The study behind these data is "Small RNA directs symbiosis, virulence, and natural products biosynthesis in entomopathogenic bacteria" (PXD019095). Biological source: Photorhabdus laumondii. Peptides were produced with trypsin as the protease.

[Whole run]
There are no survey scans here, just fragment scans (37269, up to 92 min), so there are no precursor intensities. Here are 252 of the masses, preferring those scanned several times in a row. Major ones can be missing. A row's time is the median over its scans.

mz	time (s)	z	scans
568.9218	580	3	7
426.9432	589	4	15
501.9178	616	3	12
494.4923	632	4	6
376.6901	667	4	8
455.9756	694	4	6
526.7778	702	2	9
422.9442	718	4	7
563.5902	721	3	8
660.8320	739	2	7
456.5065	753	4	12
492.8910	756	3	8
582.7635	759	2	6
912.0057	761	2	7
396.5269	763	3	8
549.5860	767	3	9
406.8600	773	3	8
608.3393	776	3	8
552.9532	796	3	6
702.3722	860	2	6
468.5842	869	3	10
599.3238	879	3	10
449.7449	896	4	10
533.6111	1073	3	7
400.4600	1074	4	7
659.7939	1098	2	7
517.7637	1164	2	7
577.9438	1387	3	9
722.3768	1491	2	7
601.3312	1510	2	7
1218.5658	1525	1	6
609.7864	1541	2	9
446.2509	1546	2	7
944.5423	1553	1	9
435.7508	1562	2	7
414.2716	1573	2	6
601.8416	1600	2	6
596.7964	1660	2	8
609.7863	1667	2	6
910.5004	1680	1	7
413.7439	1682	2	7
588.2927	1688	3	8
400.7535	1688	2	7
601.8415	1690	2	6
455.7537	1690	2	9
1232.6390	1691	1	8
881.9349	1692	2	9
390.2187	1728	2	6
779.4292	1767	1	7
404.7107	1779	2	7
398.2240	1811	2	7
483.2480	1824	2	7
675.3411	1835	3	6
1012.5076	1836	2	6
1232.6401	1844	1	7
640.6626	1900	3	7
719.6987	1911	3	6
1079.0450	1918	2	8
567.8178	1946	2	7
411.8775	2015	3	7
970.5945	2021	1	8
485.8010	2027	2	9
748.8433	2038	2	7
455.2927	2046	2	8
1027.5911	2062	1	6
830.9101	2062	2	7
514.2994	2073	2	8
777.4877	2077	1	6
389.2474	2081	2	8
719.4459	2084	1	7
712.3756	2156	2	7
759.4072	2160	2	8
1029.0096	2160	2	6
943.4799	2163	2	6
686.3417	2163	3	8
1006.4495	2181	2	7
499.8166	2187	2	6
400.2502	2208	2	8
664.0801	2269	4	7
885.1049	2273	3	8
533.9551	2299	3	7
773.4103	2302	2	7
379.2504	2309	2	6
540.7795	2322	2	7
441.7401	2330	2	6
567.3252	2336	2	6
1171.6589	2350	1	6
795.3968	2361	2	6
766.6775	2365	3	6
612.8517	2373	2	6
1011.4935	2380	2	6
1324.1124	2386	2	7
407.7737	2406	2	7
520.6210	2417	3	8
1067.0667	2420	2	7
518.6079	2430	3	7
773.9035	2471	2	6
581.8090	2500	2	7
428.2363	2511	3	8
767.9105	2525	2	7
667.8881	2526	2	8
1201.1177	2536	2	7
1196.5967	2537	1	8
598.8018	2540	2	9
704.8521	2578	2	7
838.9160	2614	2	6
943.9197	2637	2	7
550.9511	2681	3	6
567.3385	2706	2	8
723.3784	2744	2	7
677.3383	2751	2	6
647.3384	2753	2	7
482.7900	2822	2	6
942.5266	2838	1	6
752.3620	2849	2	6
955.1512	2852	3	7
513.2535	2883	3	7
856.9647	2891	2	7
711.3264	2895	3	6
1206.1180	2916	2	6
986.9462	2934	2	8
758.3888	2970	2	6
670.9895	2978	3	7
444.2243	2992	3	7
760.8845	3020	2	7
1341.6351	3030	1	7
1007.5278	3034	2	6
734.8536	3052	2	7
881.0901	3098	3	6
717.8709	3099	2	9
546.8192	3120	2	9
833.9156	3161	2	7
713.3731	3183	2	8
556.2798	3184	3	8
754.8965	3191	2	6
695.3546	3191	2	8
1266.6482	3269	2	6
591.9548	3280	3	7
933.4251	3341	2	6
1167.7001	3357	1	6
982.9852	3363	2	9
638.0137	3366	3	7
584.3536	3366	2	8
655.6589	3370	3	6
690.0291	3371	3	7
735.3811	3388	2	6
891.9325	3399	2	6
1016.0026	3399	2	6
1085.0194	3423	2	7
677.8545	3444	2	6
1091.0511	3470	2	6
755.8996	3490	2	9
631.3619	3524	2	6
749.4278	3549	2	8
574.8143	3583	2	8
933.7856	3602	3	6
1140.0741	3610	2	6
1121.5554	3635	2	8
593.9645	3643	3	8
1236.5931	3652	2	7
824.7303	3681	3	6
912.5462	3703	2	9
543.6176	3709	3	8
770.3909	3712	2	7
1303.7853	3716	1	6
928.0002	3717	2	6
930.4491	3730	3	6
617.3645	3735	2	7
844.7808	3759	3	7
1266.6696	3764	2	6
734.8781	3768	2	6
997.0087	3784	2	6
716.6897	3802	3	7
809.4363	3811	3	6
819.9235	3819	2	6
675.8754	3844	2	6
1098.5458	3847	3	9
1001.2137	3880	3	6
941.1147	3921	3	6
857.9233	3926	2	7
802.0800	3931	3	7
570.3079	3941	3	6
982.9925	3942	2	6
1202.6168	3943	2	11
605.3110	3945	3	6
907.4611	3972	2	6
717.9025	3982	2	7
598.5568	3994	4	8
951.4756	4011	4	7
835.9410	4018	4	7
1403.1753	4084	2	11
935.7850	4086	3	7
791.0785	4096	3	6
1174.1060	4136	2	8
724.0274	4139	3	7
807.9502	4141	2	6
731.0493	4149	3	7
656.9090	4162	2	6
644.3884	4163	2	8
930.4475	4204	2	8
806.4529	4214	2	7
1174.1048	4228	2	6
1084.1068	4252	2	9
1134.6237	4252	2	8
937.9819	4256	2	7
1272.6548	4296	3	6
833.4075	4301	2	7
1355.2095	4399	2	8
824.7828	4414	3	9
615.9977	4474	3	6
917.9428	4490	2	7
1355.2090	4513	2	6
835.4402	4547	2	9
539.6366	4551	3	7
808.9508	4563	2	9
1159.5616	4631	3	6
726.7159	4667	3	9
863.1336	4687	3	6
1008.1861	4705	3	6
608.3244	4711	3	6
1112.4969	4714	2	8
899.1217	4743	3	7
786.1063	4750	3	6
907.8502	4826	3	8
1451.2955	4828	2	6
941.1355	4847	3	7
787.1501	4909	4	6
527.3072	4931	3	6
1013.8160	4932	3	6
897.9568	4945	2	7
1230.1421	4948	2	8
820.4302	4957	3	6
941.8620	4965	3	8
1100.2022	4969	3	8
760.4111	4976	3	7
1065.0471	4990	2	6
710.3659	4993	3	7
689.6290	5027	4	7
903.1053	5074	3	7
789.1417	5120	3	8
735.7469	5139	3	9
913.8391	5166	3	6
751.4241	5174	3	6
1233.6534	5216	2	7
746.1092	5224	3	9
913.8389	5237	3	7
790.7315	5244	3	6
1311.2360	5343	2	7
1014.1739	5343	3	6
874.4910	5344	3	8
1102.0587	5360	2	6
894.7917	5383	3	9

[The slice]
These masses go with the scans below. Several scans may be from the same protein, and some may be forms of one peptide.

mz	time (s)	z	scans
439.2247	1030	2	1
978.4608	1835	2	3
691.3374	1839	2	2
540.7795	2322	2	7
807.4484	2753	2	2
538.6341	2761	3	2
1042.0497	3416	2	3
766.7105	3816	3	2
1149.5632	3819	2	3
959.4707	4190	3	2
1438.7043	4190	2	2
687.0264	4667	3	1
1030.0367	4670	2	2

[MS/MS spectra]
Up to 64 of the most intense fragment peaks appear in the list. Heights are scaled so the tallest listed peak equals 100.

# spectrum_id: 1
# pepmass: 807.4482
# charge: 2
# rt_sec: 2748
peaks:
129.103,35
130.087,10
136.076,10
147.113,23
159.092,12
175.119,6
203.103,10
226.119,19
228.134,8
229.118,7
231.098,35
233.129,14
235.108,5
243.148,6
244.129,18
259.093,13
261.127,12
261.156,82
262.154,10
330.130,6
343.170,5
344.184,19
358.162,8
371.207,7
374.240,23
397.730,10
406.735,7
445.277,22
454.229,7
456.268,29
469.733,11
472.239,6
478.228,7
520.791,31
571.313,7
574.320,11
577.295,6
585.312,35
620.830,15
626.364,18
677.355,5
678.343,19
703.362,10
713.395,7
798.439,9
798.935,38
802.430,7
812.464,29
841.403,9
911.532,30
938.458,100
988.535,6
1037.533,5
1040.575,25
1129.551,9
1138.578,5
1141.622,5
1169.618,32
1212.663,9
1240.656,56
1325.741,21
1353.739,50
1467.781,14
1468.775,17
First choice: RGEIAVSVVEEAINK
Assignment confidence: almost certain
Alternative assignments: none
From: Pyruvate dehydrogenase E1 component (aceE, A0A6L9JKQ6)
Assigned peaks:
- y1-H2O, 129.103
- y1-NH3, 130.087
- y1, 147.113
- internal IN, 228.134
- internal VE, 229.118
- internal EE-CO, 231.098
- y2-H2O, 243.148
- y2-NH3, 244.129
- internal EE, 259.093
- y2, 261.156
- y2 isotope, 262.154
- internal EEA, 330.130
- b3, 343.170
- internal VEE, 358.162
- y3, 374.240
- b8-H2O^2, 397.730
- b8^2, 406.735
- y4, 445.277
- b10^2, 520.791
- y11-NH3^2, 571.313
- y5, 574.320
- b11^2, 585.312
- b12^2, 620.830
- b6, 626.364
- y6, 703.362
- b7, 713.395
- p-H2O^2, 798.439
- p-NH3^2, 798.935
- y7, 802.430
- b8, 812.464
- b9, 911.532
- y9, 988.535
- b10, 1040.575
- a11, 1141.622
- b11, 1169.618
- a12, 1212.663
- b12, 1240.656
- a13, 1325.741
- b13, 1353.739
- b14, 1467.781
- b14 isotope, 1468.775

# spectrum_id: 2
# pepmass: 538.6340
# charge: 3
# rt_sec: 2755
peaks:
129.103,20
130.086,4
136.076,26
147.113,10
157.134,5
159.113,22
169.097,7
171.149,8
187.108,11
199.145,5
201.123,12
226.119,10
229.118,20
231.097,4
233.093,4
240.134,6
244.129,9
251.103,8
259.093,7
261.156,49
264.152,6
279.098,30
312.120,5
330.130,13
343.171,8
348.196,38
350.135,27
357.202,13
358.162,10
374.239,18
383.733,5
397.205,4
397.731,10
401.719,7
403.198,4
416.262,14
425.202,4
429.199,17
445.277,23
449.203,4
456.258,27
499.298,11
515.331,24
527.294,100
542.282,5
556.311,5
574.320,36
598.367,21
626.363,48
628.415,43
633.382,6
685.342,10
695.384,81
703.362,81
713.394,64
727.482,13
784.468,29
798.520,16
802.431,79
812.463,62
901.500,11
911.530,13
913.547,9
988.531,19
The same neutral mass as scan 1, at another charge and at about the same time. Shared peaks include that scan's y1, y2, y3, y4, y5, y6, y7 and y9.
First choice: RGEIAVSVVEEAINK
Assignment confidence: almost certain
Alternative assignments: none
From: Pyruvate dehydrogenase E1 component (aceE, A0A6L9JKQ6)
Assigned peaks:
- y1-H2O, 129.103
- y1-NH3, 130.086
- y1, 147.113
- internal VS-CO, 159.113
- internal VS-H2O, 169.097
- internal VV-CO, 171.149
- internal VS, 187.108
- internal VV, 199.145
- internal VE-CO, 201.123
- internal VE, 229.118
- internal EE-CO, 231.097
- y2-NH3, 244.129
- internal EE, 259.093
- y2, 261.156
- b5^2, 264.152
- internal EEA-H2O, 312.120
- internal EEA, 330.130
- b3, 343.171
- b7-H2O^2, 348.196
- b7^2, 357.202
- internal VEE, 358.162
- y3, 374.239
- b8-H2O^2, 397.731
- y7^2, 401.719
- internal VEEA, 429.199
- y4, 445.277
- b4, 456.258
- a5, 499.298
- b5, 527.294
- y5-H2O, 556.311
- y5, 574.320
- a6, 598.367
- b6, 626.363
- b7-H2O, 695.384
- y6, 703.362
- b7, 713.394
- a8, 784.468
- y7, 802.431
- b8, 812.463
- y8, 901.500
- b9, 911.530
- y9, 988.531
Apparently also in the isolation window: YDAVLVAIGR (2+), giving b2 279.098, b3 350.135, y4 416.262, b4 449.203, y5 515.331, y6 628.415, y7 727.482, y8 798.520, y9 913.547

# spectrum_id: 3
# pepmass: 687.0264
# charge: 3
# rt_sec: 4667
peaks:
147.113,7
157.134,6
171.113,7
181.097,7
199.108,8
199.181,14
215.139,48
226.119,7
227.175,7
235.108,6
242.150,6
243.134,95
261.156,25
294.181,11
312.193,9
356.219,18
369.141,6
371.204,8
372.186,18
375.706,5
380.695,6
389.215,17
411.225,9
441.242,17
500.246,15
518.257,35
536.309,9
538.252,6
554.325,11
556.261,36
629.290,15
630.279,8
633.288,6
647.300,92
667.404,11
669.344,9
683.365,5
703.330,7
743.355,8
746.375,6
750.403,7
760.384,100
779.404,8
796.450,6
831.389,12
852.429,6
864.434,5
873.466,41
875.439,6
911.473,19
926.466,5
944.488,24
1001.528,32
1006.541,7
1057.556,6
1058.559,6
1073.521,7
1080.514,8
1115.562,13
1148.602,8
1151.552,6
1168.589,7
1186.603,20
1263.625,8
First choice: LELPTLEDFGALLEEQNK
Assignment confidence: almost certain
Alternative assignments: none
From: Pyruvate dehydrogenase E1 component (aceE, A0A6L9JKQ6)
Assigned peaks:
- y1, 147.113
- internal PT-CO, 171.113
- internal PT-H2O, 181.097
- internal PT, 199.108
- internal LL-CO, 199.181
- a2, 215.139
- internal LL, 227.175
- internal GAL, 242.150
- b2, 243.134
- y2, 261.156
- internal LPT-H2O, 294.181
- internal LPT, 312.193
- b3, 356.219
- y3-H2O, 371.204
- y3-NH3, 372.186
- y6^2, 380.695
- y3, 389.215
- internal ELPT, 441.242
- y4-H2O, 500.246
- y4, 518.257
- b5-H2O, 536.309
- b5, 554.325
- internal PTLED, 556.261
- y5-H2O, 629.290
- y5-NH3, 630.279
- y5, 647.300
- b6, 667.404
- internal PTLEDF, 703.330
- y6-NH3, 743.355
- y6, 760.384
- b7, 796.450
- y15^2, 852.429
- y7, 873.466
- b8, 911.473
- y9, 1001.528
- b10, 1115.562
- y10, 1148.602
- b11-H2O, 1168.589
- b11, 1186.603
- y11, 1263.625

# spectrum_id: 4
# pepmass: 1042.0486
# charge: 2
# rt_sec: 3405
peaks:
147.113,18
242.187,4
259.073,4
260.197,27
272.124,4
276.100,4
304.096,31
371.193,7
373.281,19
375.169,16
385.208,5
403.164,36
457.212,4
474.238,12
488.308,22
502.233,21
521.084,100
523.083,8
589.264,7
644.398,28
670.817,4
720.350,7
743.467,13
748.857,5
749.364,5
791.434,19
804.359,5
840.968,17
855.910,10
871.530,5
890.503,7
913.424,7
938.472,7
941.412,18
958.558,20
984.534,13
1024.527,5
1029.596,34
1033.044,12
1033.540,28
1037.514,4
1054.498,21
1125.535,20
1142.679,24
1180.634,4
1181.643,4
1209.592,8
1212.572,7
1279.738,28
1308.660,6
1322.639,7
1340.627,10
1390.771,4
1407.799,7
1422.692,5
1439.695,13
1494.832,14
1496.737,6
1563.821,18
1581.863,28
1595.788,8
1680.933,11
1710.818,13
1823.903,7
First choice: no reliable match

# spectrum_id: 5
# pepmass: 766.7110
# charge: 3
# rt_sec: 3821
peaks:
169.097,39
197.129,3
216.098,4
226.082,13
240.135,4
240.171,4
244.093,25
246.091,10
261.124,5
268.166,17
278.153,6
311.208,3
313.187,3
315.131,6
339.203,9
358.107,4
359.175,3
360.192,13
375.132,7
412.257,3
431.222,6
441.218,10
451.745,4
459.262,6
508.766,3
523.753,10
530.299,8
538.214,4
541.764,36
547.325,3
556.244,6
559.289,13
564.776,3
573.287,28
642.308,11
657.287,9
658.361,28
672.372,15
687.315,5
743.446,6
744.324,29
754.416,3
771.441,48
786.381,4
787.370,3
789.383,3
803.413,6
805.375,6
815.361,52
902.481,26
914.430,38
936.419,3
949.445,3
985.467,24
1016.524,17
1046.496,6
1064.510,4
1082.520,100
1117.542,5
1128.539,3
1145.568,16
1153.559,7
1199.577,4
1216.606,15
First choice: VPYVAQIMNEAPAVASTDYMK
Assignment confidence: almost certain
Alternative assignments: none
From: Pyruvate dehydrogenase E1 component (aceE, A0A6L9JKQ6)
Assigned peaks:
- internal AP, 169.097
- b2, 197.129
- internal NE-CO, 216.098
- internal NE-H2O, 226.082
- internal APA, 240.135
- internal NE, 244.093
- internal MN, 246.091
- y2-NH3, 261.124
- internal PAV, 268.166
- y2, 278.153
- internal AQI, 313.187
- internal NEA, 315.131
- internal APAV, 339.203
- internal IMN, 359.175
- b3, 360.192
- internal MNE, 375.132
- internal VAQI, 412.257
- internal PYVA, 431.222
- y3, 441.218
- b4, 459.262
- b5, 530.299
- y10^2, 541.764
- y4, 556.244
- internal PYVAQ, 559.289
- y5, 657.287
- b6, 658.361
- internal PYVAQI, 672.372
- a7, 743.446
- y6, 744.324
- b7-NH3, 754.416
- b7, 771.441
- y7, 815.361
- b8, 902.481
- y8, 914.430
- y9, 985.467
- b9, 1016.524
- y10-H2O, 1064.510
- y10, 1082.520
- b10-NH3, 1128.539
- b10, 1145.568
- y11, 1153.559
- b11-NH3, 1199.577
- b11, 1216.606

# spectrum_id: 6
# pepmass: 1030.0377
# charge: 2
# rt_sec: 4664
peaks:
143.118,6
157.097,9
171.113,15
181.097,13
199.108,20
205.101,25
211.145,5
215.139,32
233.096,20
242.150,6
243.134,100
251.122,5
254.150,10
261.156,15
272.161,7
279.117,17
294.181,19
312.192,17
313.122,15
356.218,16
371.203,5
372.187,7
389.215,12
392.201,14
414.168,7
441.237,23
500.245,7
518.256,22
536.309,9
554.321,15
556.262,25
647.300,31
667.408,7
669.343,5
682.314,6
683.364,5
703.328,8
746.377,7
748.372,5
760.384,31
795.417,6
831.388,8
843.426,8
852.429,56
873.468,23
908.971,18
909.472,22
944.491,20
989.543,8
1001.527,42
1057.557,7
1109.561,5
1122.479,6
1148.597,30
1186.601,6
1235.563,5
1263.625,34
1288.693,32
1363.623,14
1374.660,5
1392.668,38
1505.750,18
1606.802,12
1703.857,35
Same neutral mass as scan 3, at another charge and at about the same time. Shared peaks include that scan's y4, y5, y6, y7, y9, y10, y11 and y15^2.
First choice: LELPTLEDFGALLEEQNK
Assignment confidence: almost certain
Alternative assignments: none
From: Pyruvate dehydrogenase E1 component (aceE, A0A6L9JKQ6)
Assigned peaks:
- internal PT-CO, 171.113
- internal PT-H2O, 181.097
- internal PT, 199.108
- internal FG, 205.101
- internal LP, 211.145
- a2, 215.139
- internal GAL, 242.150
- b2, 243.134
- y2, 261.156
- internal LPT-H2O, 294.181
- internal LPT, 312.192
- b3, 356.218
- y3-H2O, 371.203
- y3-NH3, 372.187
- y3, 389.215
- internal ELPT, 441.237
- y4-H2O, 500.245
- y4, 518.256
- b5-H2O, 536.309
- b5, 554.321
- internal PTLED, 556.262
- y5, 647.300
- b6, 667.408
- internal PTLEDF, 703.328
- y6, 760.384
- y15-H2O^2, 843.426
- y15^2, 852.429
- y7, 873.468
- y16^2, 908.971
- y16^2 isotope, 909.472
- y9, 1001.527
- y10, 1148.597
- b11, 1186.601
- y11, 1263.625
- y12-H2O, 1374.660
- y12, 1392.668
- y13, 1505.750
- y14, 1606.802
- y15, 1703.857
Apparently also in the isolation window: FMIINEDSDGIAGIAVTMY (2+), giving b2 279.117, y2 313.122, b3 392.201, y3 414.168, b6 748.372, b10 1122.479, b11 1235.563, b13 1363.623

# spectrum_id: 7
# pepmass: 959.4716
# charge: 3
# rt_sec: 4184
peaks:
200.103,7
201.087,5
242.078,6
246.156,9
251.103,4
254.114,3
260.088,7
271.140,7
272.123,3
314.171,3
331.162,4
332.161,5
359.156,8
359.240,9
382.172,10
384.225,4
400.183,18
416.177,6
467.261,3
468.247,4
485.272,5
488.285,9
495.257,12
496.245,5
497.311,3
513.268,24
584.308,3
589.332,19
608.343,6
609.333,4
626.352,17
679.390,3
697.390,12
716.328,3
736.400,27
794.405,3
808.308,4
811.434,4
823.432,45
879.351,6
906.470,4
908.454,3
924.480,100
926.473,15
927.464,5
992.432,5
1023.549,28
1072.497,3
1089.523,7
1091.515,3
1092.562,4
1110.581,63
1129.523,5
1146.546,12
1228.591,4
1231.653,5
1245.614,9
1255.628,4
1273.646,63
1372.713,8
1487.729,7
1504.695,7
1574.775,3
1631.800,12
First choice: EAAQILANDYGVGSDVYSVTSFTELAR
Assignment confidence: almost certain
Alternative assignments: none
From: Pyruvate dehydrogenase E1 component (aceE, A0A6L9JKQ6)
Assigned peaks:
- internal AQ, 200.103
- b2, 201.087
- internal GSD-H2O, 242.078
- y2, 246.156
- internal YS, 251.103
- b3-H2O, 254.114
- internal GSD, 260.088
- internal AAQ, 271.140
- b3, 272.123
- internal ELA, 314.171
- internal VGSD, 359.156
- y3, 359.240
- b4-H2O, 382.172
- internal AAQI, 384.225
- b4, 400.183
- a5, 485.272
- y4, 488.285
- b5-H2O, 495.257
- b5-NH3, 496.245
- b5, 513.268
- y5, 589.332
- b6-H2O, 608.343
- b6, 626.352
- b7, 697.390
- y6, 736.400
- b8-NH3, 794.405
- b8, 811.434
- y7, 823.432
- y8-H2O, 906.470
- b9-H2O, 908.454
- y8, 924.480
- y9, 1023.549
- b10-NH3, 1072.497
- b10, 1089.523
- y10-H2O, 1092.562
- y10, 1110.581
- b11-NH3, 1129.523
- b11, 1146.546
- b12-NH3, 1228.591
- b12, 1245.614
- y11-H2O, 1255.628
- y11, 1273.646
- y12, 1372.713
- y13, 1487.729
- b15, 1504.695
- y14, 1574.775
- y15, 1631.800

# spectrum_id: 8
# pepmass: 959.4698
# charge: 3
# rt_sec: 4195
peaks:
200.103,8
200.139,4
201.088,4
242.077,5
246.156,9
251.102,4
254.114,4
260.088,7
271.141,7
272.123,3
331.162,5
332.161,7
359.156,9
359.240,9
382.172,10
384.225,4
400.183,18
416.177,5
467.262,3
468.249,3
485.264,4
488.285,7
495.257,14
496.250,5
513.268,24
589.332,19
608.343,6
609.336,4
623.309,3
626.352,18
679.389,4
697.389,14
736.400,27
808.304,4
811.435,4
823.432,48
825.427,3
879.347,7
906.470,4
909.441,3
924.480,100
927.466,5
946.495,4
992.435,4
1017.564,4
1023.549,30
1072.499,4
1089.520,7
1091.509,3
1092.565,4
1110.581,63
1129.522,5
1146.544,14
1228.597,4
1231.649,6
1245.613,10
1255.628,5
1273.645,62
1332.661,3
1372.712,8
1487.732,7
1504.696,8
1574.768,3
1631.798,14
Same precursor as scan 7 and at about the same time. Shared peaks include scan 7's y8, y9, y10, y11, y12, y13, y14 and y15.
First choice: EAAQILANDYGVGSDVYSVTSFTELAR
Assignment confidence: almost certain
Alternative assignments: none
From: Pyruvate dehydrogenase E1 component (aceE, A0A6L9JKQ6)
Assigned peaks:
- internal AQ, 200.103
- b2, 201.088
- internal GSD-H2O, 242.077
- y2, 246.156
- internal YS, 251.102
- b3-H2O, 254.114
- internal GSD, 260.088
- internal AAQ, 271.141
- b3, 272.123
- internal VGSD, 359.156
- y3, 359.240
- b4-H2O, 382.172
- internal AAQI, 384.225
- b4, 400.183
- y4, 488.285
- b5-H2O, 495.257
- b5, 513.268
- y5, 589.332
- b6-H2O, 608.343
- b6, 626.352
- b7, 697.389
- y6, 736.400
- b8, 811.435
- y7, 823.432
- y8-H2O, 906.470
- b9-NH3, 909.441
- y8, 924.480
- y9, 1023.549
- b10-NH3, 1072.499
- b10, 1089.520
- y10-H2O, 1092.565
- y10, 1110.581
- b11-NH3, 1129.522
- b11, 1146.544
- b12-NH3, 1228.597
- b12, 1245.613
- y11-H2O, 1255.628
- y11, 1273.645
- y12, 1372.712
- y13, 1487.732
- b15, 1504.696
- y14, 1574.768
- y15, 1631.798

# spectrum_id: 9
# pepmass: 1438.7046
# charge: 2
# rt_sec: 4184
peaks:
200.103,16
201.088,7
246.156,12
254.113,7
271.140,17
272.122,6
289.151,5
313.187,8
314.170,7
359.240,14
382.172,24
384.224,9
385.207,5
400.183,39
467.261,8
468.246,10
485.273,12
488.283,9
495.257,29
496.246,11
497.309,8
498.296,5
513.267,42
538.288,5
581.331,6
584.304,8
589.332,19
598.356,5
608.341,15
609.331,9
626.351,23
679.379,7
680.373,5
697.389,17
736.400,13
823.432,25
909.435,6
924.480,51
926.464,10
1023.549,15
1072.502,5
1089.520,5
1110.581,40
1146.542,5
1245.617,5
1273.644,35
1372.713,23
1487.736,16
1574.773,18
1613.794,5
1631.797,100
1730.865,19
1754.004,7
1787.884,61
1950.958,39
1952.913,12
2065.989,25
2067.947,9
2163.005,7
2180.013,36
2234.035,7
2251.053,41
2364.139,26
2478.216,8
The same neutral mass as scan 7, at another charge and at about the same time. Shared peaks include scan 7's y8, y9, y10, y11, y12, y13, y14 and y15.
First choice: EAAQILANDYGVGSDVYSVTSFTELAR
Assignment confidence: almost certain
Alternative assignments: none
From: Pyruvate dehydrogenase E1 component (aceE, A0A6L9JKQ6)
Assigned peaks:
- internal AQ, 200.103
- b2, 201.088
- y2, 246.156
- b3-H2O, 254.113
- internal AAQ, 271.140
- b3, 272.122
- internal AQI, 313.187
- internal ELA, 314.170
- y3, 359.240
- b4-H2O, 382.172
- internal AAQI, 384.224
- b4, 400.183
- a5, 485.273
- y4, 488.283
- b5-H2O, 495.257
- b5-NH3, 496.246
- b5, 513.267
- y5, 589.332
- a6, 598.356
- b6-H2O, 608.341
- b6-NH3, 609.331
- b6, 626.351
- b7-H2O, 679.379
- b7-H2O isotope, 680.373
- b7, 697.389
- y6, 736.400
- y7, 823.432
- b9-NH3, 909.435
- y8, 924.480
- b9, 926.464
- y9, 1023.549
- b10-NH3, 1072.502
- b10, 1089.520
- y10, 1110.581
- b11, 1146.542
- b12, 1245.617
- y11, 1273.644
- y12, 1372.713
- y13, 1487.736
- y14, 1574.773
- y15-H2O, 1613.794
- y15, 1631.797
- y16, 1730.865
- y17, 1787.884
- y18, 1950.958
- b19, 1952.913
- y19, 2065.989
- y20-NH3, 2163.005
- y20, 2180.013
- y21-NH3, 2234.035
- y21, 2251.053
- y22, 2364.139

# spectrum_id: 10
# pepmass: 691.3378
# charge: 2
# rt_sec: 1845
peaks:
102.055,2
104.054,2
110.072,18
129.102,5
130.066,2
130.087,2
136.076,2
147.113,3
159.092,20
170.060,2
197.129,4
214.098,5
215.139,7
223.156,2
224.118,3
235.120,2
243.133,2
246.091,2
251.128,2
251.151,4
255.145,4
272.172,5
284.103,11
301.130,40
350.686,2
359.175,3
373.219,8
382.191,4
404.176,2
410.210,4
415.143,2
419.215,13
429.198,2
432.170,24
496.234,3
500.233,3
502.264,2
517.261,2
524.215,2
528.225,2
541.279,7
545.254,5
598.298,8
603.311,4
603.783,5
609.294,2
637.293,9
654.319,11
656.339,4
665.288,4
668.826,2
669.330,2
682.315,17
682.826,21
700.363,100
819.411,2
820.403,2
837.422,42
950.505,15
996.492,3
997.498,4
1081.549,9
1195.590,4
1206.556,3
First choice: WNMLHPTETPR
Assignment confidence: almost certain
Alternative assignments: none
From: Pyruvate dehydrogenase E1 component (aceE, A0A6L9JKQ6)
Assigned peaks:
- imm E, 102.055
- imm M, 104.054
- imm H, 110.072
- imm W, 159.092
- internal LH-CO, 223.156
- internal HP, 235.120
- internal NM, 246.091
- internal LH, 251.151
- y2-NH3, 255.145
- y2, 272.172
- b2-NH3, 284.103
- b2, 301.130
- y6^2, 350.686
- internal NML, 359.175
- y3, 373.219
- internal MLH, 382.191
- a3, 404.176
- y7-H2O^2, 410.210
- b3-NH3, 415.143
- y7^2, 419.215
- internal PTET, 429.198
- b3, 432.170
- internal NMLH, 496.234
- y4, 502.264
- a4, 517.261
- b4-NH3, 528.225
- y9^2, 541.279
- b4, 545.254
- y10^2, 598.298
- y5, 603.311
- a5, 654.319
- b5-NH3, 665.288
- b5, 682.315
- p-NH3^2, 682.826
- y6, 700.363
- y7-H2O, 819.411
- y7-NH3, 820.403
- y7, 837.422
- y8, 950.505
- y9, 1081.549
- y10, 1195.590

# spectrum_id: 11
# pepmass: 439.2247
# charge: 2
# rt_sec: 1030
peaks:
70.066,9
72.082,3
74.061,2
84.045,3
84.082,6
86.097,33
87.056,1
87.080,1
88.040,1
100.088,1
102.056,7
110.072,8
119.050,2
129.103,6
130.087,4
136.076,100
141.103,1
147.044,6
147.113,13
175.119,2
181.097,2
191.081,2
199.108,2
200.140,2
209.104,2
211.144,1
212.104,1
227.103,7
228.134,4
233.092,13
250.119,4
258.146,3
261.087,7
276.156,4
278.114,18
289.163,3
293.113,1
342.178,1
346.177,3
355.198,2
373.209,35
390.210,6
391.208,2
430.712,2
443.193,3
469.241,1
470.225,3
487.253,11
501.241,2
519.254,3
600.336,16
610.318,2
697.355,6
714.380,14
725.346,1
First choice: YNINPEK
Assignment confidence: almost certain
Alternative assignments: none
From: Pyruvate dehydrogenase E1 component (aceE, A0A6L9JKQ6)
Assigned peaks:
- imm P, 70.066
- imm E-H2O, 84.045
- imm K-NH3, 84.082
- imm L/I, 86.097
- imm N, 87.056
- imm E, 102.056
- y1-H2O, 129.103
- y1-NH3, 130.087
- imm Y, 136.076
- y1, 147.113
- internal PE-CO, 199.108
- internal NI-CO, 200.140
- internal NP, 212.104
- internal PE, 227.103
- internal NI, 228.134
- a2, 250.119
- y2-H2O, 258.146
- b2-NH3, 261.087
- y2, 276.156
- b2, 278.114
- internal NIN, 342.178
- y3-H2O, 355.198
- y3, 373.209
- p-NH3^2, 430.712
- y4-H2O, 469.241
- y4-NH3, 470.225
- y4, 487.253
- y5, 600.336
- y6-NH3, 697.355
- y6, 714.380

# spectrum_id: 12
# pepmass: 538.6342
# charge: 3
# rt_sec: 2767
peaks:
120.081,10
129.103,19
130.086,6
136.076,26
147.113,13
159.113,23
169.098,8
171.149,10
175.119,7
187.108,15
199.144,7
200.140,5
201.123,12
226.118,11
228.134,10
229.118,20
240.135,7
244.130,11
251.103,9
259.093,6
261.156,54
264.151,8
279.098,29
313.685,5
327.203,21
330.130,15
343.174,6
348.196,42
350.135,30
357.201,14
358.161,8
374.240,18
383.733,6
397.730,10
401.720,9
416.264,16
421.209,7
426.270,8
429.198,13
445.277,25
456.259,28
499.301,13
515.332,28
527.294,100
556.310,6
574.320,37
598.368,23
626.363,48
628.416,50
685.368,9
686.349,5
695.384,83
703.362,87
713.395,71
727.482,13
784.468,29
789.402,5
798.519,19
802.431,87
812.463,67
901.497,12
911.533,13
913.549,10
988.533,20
The same precursor as scan 2 and at about the same time. Shared peaks include that scan's y3, y4, y5, y6, y7, y7^2, y8 and y9.
First choice: RGEIAVSVVEEAINK
Assignment confidence: almost certain
Alternative assignments: none
From: Pyruvate dehydrogenase E1 component (aceE, A0A6L9JKQ6)
Assigned peaks:
- y1-H2O, 129.103
- y1-NH3, 130.086
- y1, 147.113
- internal VS-CO, 159.113
- internal VS-H2O, 169.098
- internal VV-CO, 171.149
- internal VS, 187.108
- internal VV, 199.144
- internal IN-CO, 200.140
- internal VE-CO, 201.123
- internal IN, 228.134
- internal VE, 229.118
- y2-NH3, 244.130
- internal EE, 259.093
- y2, 261.156
- b5^2, 264.151
- b6^2, 313.685
- internal EEA, 330.130
- b3, 343.174
- b7-H2O^2, 348.196
- b7^2, 357.201
- internal VEE, 358.161
- y3, 374.240
- b8-H2O^2, 397.730
- y7^2, 401.720
- internal VEEA, 429.198
- y4, 445.277
- b4, 456.259
- a5, 499.301
- b5, 527.294
- y5-H2O, 556.310
- y5, 574.320
- a6, 598.368
- b6, 626.363
- b7-H2O, 695.384
- y6, 703.362
- b7, 713.395
- a8, 784.468
- y7, 802.431
- b8, 812.463
- y8, 901.497
- b9, 911.533
- y9, 988.533
Apparently also in the isolation window: YDAVLVAIGR (2+), giving y1 175.119, b2 279.098, b3 350.135, y4 416.264, y5 515.332, y6 628.416, y7 727.482, y8 798.519, y9 913.549

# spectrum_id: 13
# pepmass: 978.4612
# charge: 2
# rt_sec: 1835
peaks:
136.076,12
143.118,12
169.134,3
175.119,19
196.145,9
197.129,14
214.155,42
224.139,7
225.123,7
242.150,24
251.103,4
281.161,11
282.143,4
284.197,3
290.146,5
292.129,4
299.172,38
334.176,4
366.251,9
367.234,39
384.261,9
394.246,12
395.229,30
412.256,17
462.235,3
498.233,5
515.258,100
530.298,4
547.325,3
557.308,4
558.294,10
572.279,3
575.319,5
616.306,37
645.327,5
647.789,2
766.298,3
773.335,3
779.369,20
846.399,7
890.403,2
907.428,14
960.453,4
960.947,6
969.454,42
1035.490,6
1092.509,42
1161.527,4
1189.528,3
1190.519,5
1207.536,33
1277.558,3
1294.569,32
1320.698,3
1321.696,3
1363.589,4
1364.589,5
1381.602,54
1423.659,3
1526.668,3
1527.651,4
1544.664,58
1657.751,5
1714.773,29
First choice: QIGIYSSN[+0.9840]GQQYTPQDR
Assignment confidence: almost certain
Alternative assignments: none
From: Pyruvate dehydrogenase E1 component (aceE, A0A6L9JKQ6)
Assigned peaks:
- imm Y, 136.076
- y1, 175.119
- a2, 214.155
- b2-H2O, 224.139
- b2-NH3, 225.123
- b2, 242.150
- internal YS, 251.103
- b3-H2O, 281.161
- b3-NH3, 282.143
- internal IGI, 284.197
- y2, 290.146
- internal QY, 292.129
- b3, 299.172
- internal GIY, 334.176
- a4, 384.261
- b4-H2O, 394.246
- b4-NH3, 395.229
- b4, 412.256
- y4-NH3, 498.233
- y4, 515.258
- a5, 547.325
- b5-H2O, 557.308
- b5-NH3, 558.294
- b5, 575.319
- y5, 616.306
- b6-NH3, 645.327
- y11^2, 647.789
- y6, 779.369
- b8-H2O, 846.399
- y7-NH3, 890.403
- y7, 907.428
- p-H2O^2, 969.454
- y8, 1035.490
- y9, 1092.509
- y10-H2O, 1189.528
- y10-NH3, 1190.519
- y10, 1207.536
- y11, 1294.569
- y12-H2O, 1363.589
- y12-H2O isotope, 1364.589
- y12, 1381.602
- b13-H2O, 1423.659
- y13-NH3, 1527.651
- y13, 1544.664
- y14, 1657.751
- y15, 1714.773

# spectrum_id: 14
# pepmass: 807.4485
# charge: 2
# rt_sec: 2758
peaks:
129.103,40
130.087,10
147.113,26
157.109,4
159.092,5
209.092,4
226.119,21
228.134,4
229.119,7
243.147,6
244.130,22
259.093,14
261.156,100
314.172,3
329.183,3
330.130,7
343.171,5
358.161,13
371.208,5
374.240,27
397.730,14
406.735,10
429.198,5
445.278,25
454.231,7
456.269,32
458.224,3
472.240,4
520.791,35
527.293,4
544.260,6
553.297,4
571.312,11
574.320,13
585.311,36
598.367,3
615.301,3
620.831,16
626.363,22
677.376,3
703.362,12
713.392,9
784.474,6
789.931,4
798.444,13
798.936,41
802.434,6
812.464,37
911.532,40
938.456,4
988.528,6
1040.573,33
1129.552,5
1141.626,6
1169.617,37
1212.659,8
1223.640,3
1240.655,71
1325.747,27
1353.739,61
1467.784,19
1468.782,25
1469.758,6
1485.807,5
The same precursor as scan 1 and at about the same time. Recurring here: that scan's y1, y2, y3, y4, y5, y6, y7 and y9.
First choice: RGEIAVSVVEEAINK
Assignment confidence: almost certain
Alternative assignments: none
From: Pyruvate dehydrogenase E1 component (aceE, A0A6L9JKQ6)
Assigned peaks:
- y1-H2O, 129.103
- y1-NH3, 130.087
- y1, 147.113
- internal IN, 228.134
- internal VE, 229.119
- y2-H2O, 243.147
- y2-NH3, 244.130
- internal EE, 259.093
- y2, 261.156
- internal EIA, 314.172
- internal EEA, 330.130
- b3, 343.171
- internal VEE, 358.161
- y3, 374.240
- b8-H2O^2, 397.730
- b8^2, 406.735
- internal VEEA, 429.198
- y4, 445.278
- b10^2, 520.791
- b5, 527.293
- y11-NH3^2, 571.312
- y5, 574.320
- b11^2, 585.311
- a6, 598.367
- b12^2, 620.831
- b6, 626.363
- b13^2, 677.376
- y6, 703.362
- b7, 713.392
- a8, 784.474
- p-H2O^2, 798.444
- p-NH3^2, 798.936
- y7, 802.434
- b8, 812.464
- b9, 911.532
- y9, 988.528
- b10, 1040.573
- a11, 1141.626
- b11, 1169.617
- a12, 1212.659
- b12, 1240.655
- a13, 1325.747
- b13, 1353.739
- b14, 1467.784
- b14 isotope, 1468.782

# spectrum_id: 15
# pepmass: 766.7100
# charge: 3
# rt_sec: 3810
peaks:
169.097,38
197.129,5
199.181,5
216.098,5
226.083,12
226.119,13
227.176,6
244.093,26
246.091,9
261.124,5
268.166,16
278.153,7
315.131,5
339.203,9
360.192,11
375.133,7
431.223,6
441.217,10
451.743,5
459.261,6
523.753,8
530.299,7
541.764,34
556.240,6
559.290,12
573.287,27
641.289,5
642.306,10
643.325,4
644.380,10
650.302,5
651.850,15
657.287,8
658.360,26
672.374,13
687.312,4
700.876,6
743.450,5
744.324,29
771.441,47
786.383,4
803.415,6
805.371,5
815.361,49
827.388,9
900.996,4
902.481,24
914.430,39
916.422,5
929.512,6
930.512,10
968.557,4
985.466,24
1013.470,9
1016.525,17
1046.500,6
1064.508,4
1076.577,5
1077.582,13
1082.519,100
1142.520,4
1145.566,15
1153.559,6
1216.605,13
Same precursor as scan 5 and at about the same time. Shared peaks include that scan's y5, y6, y7, y8, y9, y10, y10^2 and y11.
First choice: VPYVAQIMNEAPAVASTDYMK
Assignment confidence: almost certain
Alternative assignments: none
From: Pyruvate dehydrogenase E1 component (aceE, A0A6L9JKQ6)
Assigned peaks:
- internal AP, 169.097
- b2, 197.129
- internal NE-CO, 216.098
- internal NE-H2O, 226.083
- internal NE, 244.093
- internal MN, 246.091
- y2-NH3, 261.124
- internal PAV, 268.166
- y2, 278.153
- internal NEA, 315.131
- internal APAV, 339.203
- b3, 360.192
- internal MNE, 375.133
- internal PYVA, 431.223
- y3, 441.217
- b4, 459.261
- b5, 530.299
- y10^2, 541.764
- y4, 556.240
- internal PYVAQ, 559.290
- y5, 657.287
- b6, 658.360
- internal PYVAQI, 672.374
- a7, 743.450
- y6, 744.324
- b7, 771.441
- y7, 815.361
- b8, 902.481
- y8, 914.430
- y9, 985.466
- b9, 1016.525
- y10-H2O, 1064.508
- y10, 1082.519
- b10, 1145.566
- y11, 1153.559
- b11, 1216.605
Apparently also in the isolation window: FNQEWSVFMMGR (2+), giving y5 641.289, y7 827.388, y8 1013.470, y9 1142.520

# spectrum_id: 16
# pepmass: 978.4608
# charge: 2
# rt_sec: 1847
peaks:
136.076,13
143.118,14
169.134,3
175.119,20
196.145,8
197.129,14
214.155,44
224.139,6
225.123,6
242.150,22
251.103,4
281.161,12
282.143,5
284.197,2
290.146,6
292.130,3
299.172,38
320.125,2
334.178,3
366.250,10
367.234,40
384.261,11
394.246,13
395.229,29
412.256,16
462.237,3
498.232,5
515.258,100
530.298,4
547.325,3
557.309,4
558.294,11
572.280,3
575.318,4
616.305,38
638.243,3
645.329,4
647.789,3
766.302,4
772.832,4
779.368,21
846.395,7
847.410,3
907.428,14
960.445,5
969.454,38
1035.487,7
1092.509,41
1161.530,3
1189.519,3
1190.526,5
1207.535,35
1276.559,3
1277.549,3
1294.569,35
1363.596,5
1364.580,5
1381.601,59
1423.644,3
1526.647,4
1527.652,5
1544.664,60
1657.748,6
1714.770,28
The same precursor as scan 13 and at about the same time. Shared peaks include scan 13's y9, y10, y11, y11^2, y12, y13, y14 and y15.
First choice: QIGIYSSN[+0.9840]GQQYTPQDR
Assignment confidence: almost certain
Alternative assignments: none
From: Pyruvate dehydrogenase E1 component (aceE, A0A6L9JKQ6)
Assigned peaks:
- imm Y, 136.076
- y1, 175.119
- a2, 214.155
- b2-H2O, 224.139
- b2-NH3, 225.123
- b2, 242.150
- internal YS, 251.103
- b3-H2O, 281.161
- b3-NH3, 282.143
- internal IGI, 284.197
- y2, 290.146
- internal QY, 292.130
- b3, 299.172
- internal GIY, 334.178
- a4, 384.261
- b4-H2O, 394.246
- b4-NH3, 395.229
- b4, 412.256
- y4-NH3, 498.232
- y4, 515.258
- a5, 547.325
- b5-H2O, 557.309
- b5-NH3, 558.294
- b5, 575.318
- y5, 616.305
- b6-NH3, 645.329
- y11^2, 647.789
- y13^2, 772.832
- y6, 779.368
- b8-H2O, 846.395
- b8-H2O isotope, 847.410
- y7, 907.428
- p-H2O^2, 969.454
- y8, 1035.487
- y9, 1092.509
- y10-H2O, 1189.519
- y10, 1207.535
- y11-H2O, 1276.559
- y11-NH3, 1277.549
- y11, 1294.569
- y12-H2O, 1363.596
- y12-NH3, 1364.580
- y12, 1381.601
- b13-H2O, 1423.644
- y13-H2O, 1526.647
- y13-H2O isotope, 1527.652
- y13, 1544.664
- y14, 1657.748
- y15, 1714.770

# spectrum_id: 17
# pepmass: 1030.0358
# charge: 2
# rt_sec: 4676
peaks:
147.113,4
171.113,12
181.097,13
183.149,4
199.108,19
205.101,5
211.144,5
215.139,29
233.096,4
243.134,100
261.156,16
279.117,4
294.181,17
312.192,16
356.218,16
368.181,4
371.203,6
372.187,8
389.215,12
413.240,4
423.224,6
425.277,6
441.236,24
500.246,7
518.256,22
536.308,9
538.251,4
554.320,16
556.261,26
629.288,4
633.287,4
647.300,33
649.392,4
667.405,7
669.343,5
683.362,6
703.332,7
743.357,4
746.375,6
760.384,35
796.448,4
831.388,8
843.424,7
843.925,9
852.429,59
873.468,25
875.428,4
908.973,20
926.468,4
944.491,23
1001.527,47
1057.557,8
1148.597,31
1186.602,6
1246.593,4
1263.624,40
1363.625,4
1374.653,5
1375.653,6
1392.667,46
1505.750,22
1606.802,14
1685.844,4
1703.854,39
The same neutral mass as scan 3, in a different charge state and at about the same time. The peaks in common include that scan's y4, y5, y6, y7, y9, y10, y11 and y15^2.
First choice: LELPTLEDFGALLEEQNK
Assignment confidence: almost certain
Alternative assignments: none
From: Pyruvate dehydrogenase E1 component (aceE, A0A6L9JKQ6)
Assigned peaks:
- y1, 147.113
- internal PT-CO, 171.113
- internal PT-H2O, 181.097
- internal LP-CO, 183.149
- internal PT, 199.108
- internal FG, 205.101
- internal LP, 211.144
- a2, 215.139
- b2, 243.134
- y2, 261.156
- internal LPT-H2O, 294.181
- internal LPT, 312.192
- b3, 356.218
- y3-H2O, 371.203
- y3-NH3, 372.187
- y3, 389.215
- internal LPTL, 425.277
- internal ELPT, 441.236
- y4-H2O, 500.246
- y4, 518.256
- b5-H2O, 536.308
- b5, 554.320
- internal PTLED, 556.261
- y5-H2O, 629.288
- y5, 647.300
- b6-H2O, 649.392
- b6, 667.405
- internal PTLEDF, 703.332
- y6-NH3, 743.357
- y6, 760.384
- b7, 796.448
- y15-H2O^2, 843.424
- y15-H2O^2 isotope, 843.925
- y15^2, 852.429
- y7, 873.468
- y16^2, 908.973
- y9, 1001.527
- y10, 1148.597
- b11, 1186.602
- y11-NH3, 1246.593
- y11, 1263.624
- y12-H2O, 1374.653
- y12-H2O isotope, 1375.653
- y12, 1392.667
- y13, 1505.750
- y14, 1606.802
- y15-H2O, 1685.844
- y15, 1703.854

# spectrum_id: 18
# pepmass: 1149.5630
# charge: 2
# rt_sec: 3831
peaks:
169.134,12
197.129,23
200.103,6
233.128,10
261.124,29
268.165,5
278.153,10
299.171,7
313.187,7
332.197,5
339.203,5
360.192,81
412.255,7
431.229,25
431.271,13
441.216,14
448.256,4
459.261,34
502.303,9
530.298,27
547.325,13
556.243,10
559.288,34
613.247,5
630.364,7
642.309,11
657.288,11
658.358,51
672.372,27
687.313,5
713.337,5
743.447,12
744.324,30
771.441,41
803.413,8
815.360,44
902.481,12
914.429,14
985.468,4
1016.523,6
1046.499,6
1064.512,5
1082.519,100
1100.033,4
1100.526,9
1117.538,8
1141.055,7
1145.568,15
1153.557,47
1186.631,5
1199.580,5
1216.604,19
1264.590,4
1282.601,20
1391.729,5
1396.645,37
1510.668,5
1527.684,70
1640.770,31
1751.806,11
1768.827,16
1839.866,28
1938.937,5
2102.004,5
Same neutral mass as scan 5, at another charge and at about the same time. The peaks in common include scan 5's y4, y5, y6, y7, y8, y9, y10 and y11.
First choice: VPYVAQIMNEAPAVASTDYMK
Assignment confidence: almost certain
Alternative assignments: none
From: Pyruvate dehydrogenase E1 component (aceE, A0A6L9JKQ6)
Assigned peaks:
- a2, 169.134
- b2, 197.129
- internal AQ, 200.103
- y2-NH3, 261.124
- internal PAV, 268.165
- y2, 278.153
- internal VAQ, 299.171
- internal AQI, 313.187
- a3, 332.197
- internal APAV, 339.203
- b3, 360.192
- internal VAQI, 412.255
- internal PYVA, 431.229
- a4, 431.271
- y3, 441.216
- b4, 459.261
- a5, 502.303
- b5, 530.298
- y4, 556.243
- internal PYVAQ, 559.288
- a6, 630.364
- y5, 657.288
- b6, 658.358
- internal PYVAQI, 672.372
- a7, 743.447
- y6, 744.324
- b7, 771.441
- y7, 815.360
- b8, 902.481
- y8, 914.429
- y9, 985.468
- b9, 1016.523
- y10-H2O, 1064.512
- y10, 1082.519
- y20^2, 1100.033
- y20^2 isotope, 1100.526
- p-NH3^2, 1141.055
- b10, 1145.568
- y11, 1153.557
- b11-NH3, 1199.580
- b11, 1216.604
- y12-H2O, 1264.590
- y12, 1282.601
- y13, 1396.645
- y14-NH3, 1510.668
- y14, 1527.684
- y15, 1640.770
- y16-NH3, 1751.806
- y16, 1768.827
- y17, 1839.866
- y18, 1938.937
- y19, 2102.004

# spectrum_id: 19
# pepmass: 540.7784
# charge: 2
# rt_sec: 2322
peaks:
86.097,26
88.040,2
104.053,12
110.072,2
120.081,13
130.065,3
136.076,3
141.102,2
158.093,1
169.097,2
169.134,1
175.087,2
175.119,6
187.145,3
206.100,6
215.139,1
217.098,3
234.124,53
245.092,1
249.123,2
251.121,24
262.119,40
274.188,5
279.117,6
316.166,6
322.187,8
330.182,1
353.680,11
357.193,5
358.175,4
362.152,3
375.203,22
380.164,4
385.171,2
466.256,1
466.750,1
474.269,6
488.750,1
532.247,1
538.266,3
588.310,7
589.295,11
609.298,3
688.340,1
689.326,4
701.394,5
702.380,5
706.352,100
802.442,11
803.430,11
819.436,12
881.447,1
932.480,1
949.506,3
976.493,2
First choice: NFIPASEFR
Assignment confidence: almost certain
Alternative assignments: none
From: Pyruvate dehydrogenase E1 component (aceE, A0A6L9JKQ6)
Assigned peaks:
- imm L/I, 86.097
- imm F, 120.081
- internal PA-CO, 141.102
- y1-NH3, 158.093
- internal PA, 169.097
- y1, 175.119
- a2, 234.124
- b2-NH3, 245.092
- b2, 262.119
- y2, 322.187
- y6^2, 353.680
- b3-H2O, 357.193
- b3-NH3, 358.175
- b3, 375.203
- internal PASE, 385.171
- internal PASEF, 532.247
- y4, 538.266
- y5, 609.298
- y6-H2O, 688.340
- y6-NH3, 689.326
- y6, 706.352
- y7, 819.436
Apparently also in the isolation window: MFTINAEVR (2+), giving y2 274.188, b2 279.117, b3 380.164, y4 474.269, y5 588.310, y6 701.394, y7 802.442, y8 949.506

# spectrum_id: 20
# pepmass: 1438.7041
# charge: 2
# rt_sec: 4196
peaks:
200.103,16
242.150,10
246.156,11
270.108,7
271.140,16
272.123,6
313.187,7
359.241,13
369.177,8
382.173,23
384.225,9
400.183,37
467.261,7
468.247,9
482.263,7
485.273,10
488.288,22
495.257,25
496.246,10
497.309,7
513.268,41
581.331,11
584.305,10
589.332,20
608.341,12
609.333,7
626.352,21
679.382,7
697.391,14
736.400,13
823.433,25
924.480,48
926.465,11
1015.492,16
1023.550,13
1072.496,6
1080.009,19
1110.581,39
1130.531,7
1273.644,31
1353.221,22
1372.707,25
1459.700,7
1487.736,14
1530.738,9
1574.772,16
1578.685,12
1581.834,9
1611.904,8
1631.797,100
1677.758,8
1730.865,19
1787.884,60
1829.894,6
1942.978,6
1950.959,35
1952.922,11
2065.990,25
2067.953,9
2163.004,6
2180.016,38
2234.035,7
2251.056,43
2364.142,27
The same neutral mass as scan 7, in a different charge state and at about the same time. Recurring here: scan 7's y8, y9, y10, y11, y12, y13, y14 and y15.
First choice: EAAQILANDYGVGSDVYSVTSFTELAR
Assignment confidence: almost certain
Alternative assignments: none
From: Pyruvate dehydrogenase E1 component (aceE, A0A6L9JKQ6)
Assigned peaks:
- internal AQ, 200.103
- internal QI, 242.150
- y2, 246.156
- internal AAQ, 271.140
- b3, 272.123
- internal AQI, 313.187
- y3, 359.241
- b4-H2O, 382.173
- internal AAQI, 384.225
- b4, 400.183
- a5, 485.273
- y4, 488.288
- b5-H2O, 495.257
- b5-NH3, 496.246
- b5, 513.268
- y5, 589.332
- b6-H2O, 608.341
- b6, 626.352
- b7-H2O, 679.382
- b7, 697.391
- y6, 736.400
- y7, 823.433
- y8, 924.480
- b9, 926.465
- y9, 1023.550
- b10-NH3, 1072.496
- y10, 1110.581
- y11, 1273.644
- y12, 1372.707
- y13, 1487.736
- y14, 1574.772
- y15, 1631.797
- y16, 1730.865
- y17, 1787.884
- y18, 1950.959
- b19, 1952.922
- y19, 2065.990
- y20-NH3, 2163.004
- y20, 2180.016
- y21-NH3, 2234.035
- y21, 2251.056
- y22, 2364.142

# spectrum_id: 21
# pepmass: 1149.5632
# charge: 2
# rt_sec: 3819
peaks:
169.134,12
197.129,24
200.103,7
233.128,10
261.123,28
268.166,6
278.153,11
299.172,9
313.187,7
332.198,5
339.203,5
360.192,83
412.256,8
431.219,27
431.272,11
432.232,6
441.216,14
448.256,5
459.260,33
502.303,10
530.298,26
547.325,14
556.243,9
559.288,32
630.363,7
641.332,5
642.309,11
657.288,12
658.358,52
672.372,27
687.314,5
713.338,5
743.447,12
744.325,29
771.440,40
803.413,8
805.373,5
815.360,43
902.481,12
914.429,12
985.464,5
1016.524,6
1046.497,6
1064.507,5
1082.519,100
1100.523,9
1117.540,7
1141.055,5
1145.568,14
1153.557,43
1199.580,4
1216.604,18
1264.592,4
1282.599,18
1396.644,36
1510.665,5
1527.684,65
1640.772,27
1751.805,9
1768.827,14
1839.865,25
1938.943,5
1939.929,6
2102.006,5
The same precursor as scan 18 and at about the same time. The peaks in common include that scan's y12, y13, y14, y15, y16, y17, y18 and y19.
First choice: VPYVAQIMNEAPAVASTDYMK
Assignment confidence: almost certain
Alternative assignments: none
From: Pyruvate dehydrogenase E1 component (aceE, A0A6L9JKQ6)
Assigned peaks:
- a2, 169.134
- b2, 197.129
- internal AQ, 200.103
- y2-NH3, 261.123
- internal PAV, 268.166
- y2, 278.153
- internal VAQ, 299.172
- internal AQI, 313.187
- a3, 332.198
- internal APAV, 339.203
- b3, 360.192
- internal VAQI, 412.256
- a4, 431.272
- y3, 441.216
- b4, 459.260
- a5, 502.303
- b5, 530.298
- y4, 556.243
- internal PYVAQ, 559.288
- a6, 630.363
- b6-NH3, 641.332
- y5, 657.288
- b6, 658.358
- internal PYVAQI, 672.372
- a7, 743.447
- y6, 744.325
- b7, 771.440
- y7, 815.360
- b8, 902.481
- y8, 914.429
- y9, 985.464
- b9, 1016.524
- y10-H2O, 1064.507
- y10, 1082.519
- p-NH3^2, 1141.055
- b10, 1145.568
- y11, 1153.557
- b11-NH3, 1199.580
- b11, 1216.604
- y12-H2O, 1264.592
- y12, 1282.599
- y13, 1396.644
- y14-NH3, 1510.665
- y14, 1527.684
- y15, 1640.772
- y16-NH3, 1751.805
- y16, 1768.827
- y17, 1839.865
- y18, 1938.943
- y18 isotope, 1939.929
- y19, 2102.006

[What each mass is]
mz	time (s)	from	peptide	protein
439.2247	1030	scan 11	YNINPEK	aceE
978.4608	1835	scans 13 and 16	QIGIYSSN[+0.9840]GQQYTPQDR	aceE
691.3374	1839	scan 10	WNMLHPTETPR	aceE
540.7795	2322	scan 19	NFIPASEFR	aceE
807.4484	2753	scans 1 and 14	RGEIAVSVVEEAINK	aceE
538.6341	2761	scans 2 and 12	RGEIAVSVVEEAINK	aceE
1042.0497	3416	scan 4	no label	-
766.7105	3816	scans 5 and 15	VPYVAQIMNEAPAVASTDYMK	aceE
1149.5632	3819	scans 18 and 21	VPYVAQIMNEAPAVASTDYMK	aceE
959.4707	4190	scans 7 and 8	EAAQILANDYGVGSDVYSVTSFTELAR	aceE
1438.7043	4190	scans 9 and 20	EAAQILANDYGVGSDVYSVTSFTELAR	aceE
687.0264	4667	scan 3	LELPTLEDFGALLEEQNK	aceE
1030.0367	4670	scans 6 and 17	LELPTLEDFGALLEEQNK	aceE

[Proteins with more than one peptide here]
- Scans 1, 2, 3, 5, 6, 7, 8, 9, 10, 11, 12, 13, 14, 15, 16, 17, 18, 19, 20 and 21: 8 peptides of Pyruvate dehydrogenase E1 component (aceE, A0A6L9JKQ6). These scans cover residues 474-491, 535-551, 741-767, 775-806, 814-822 and 860-881 of its 887 residues.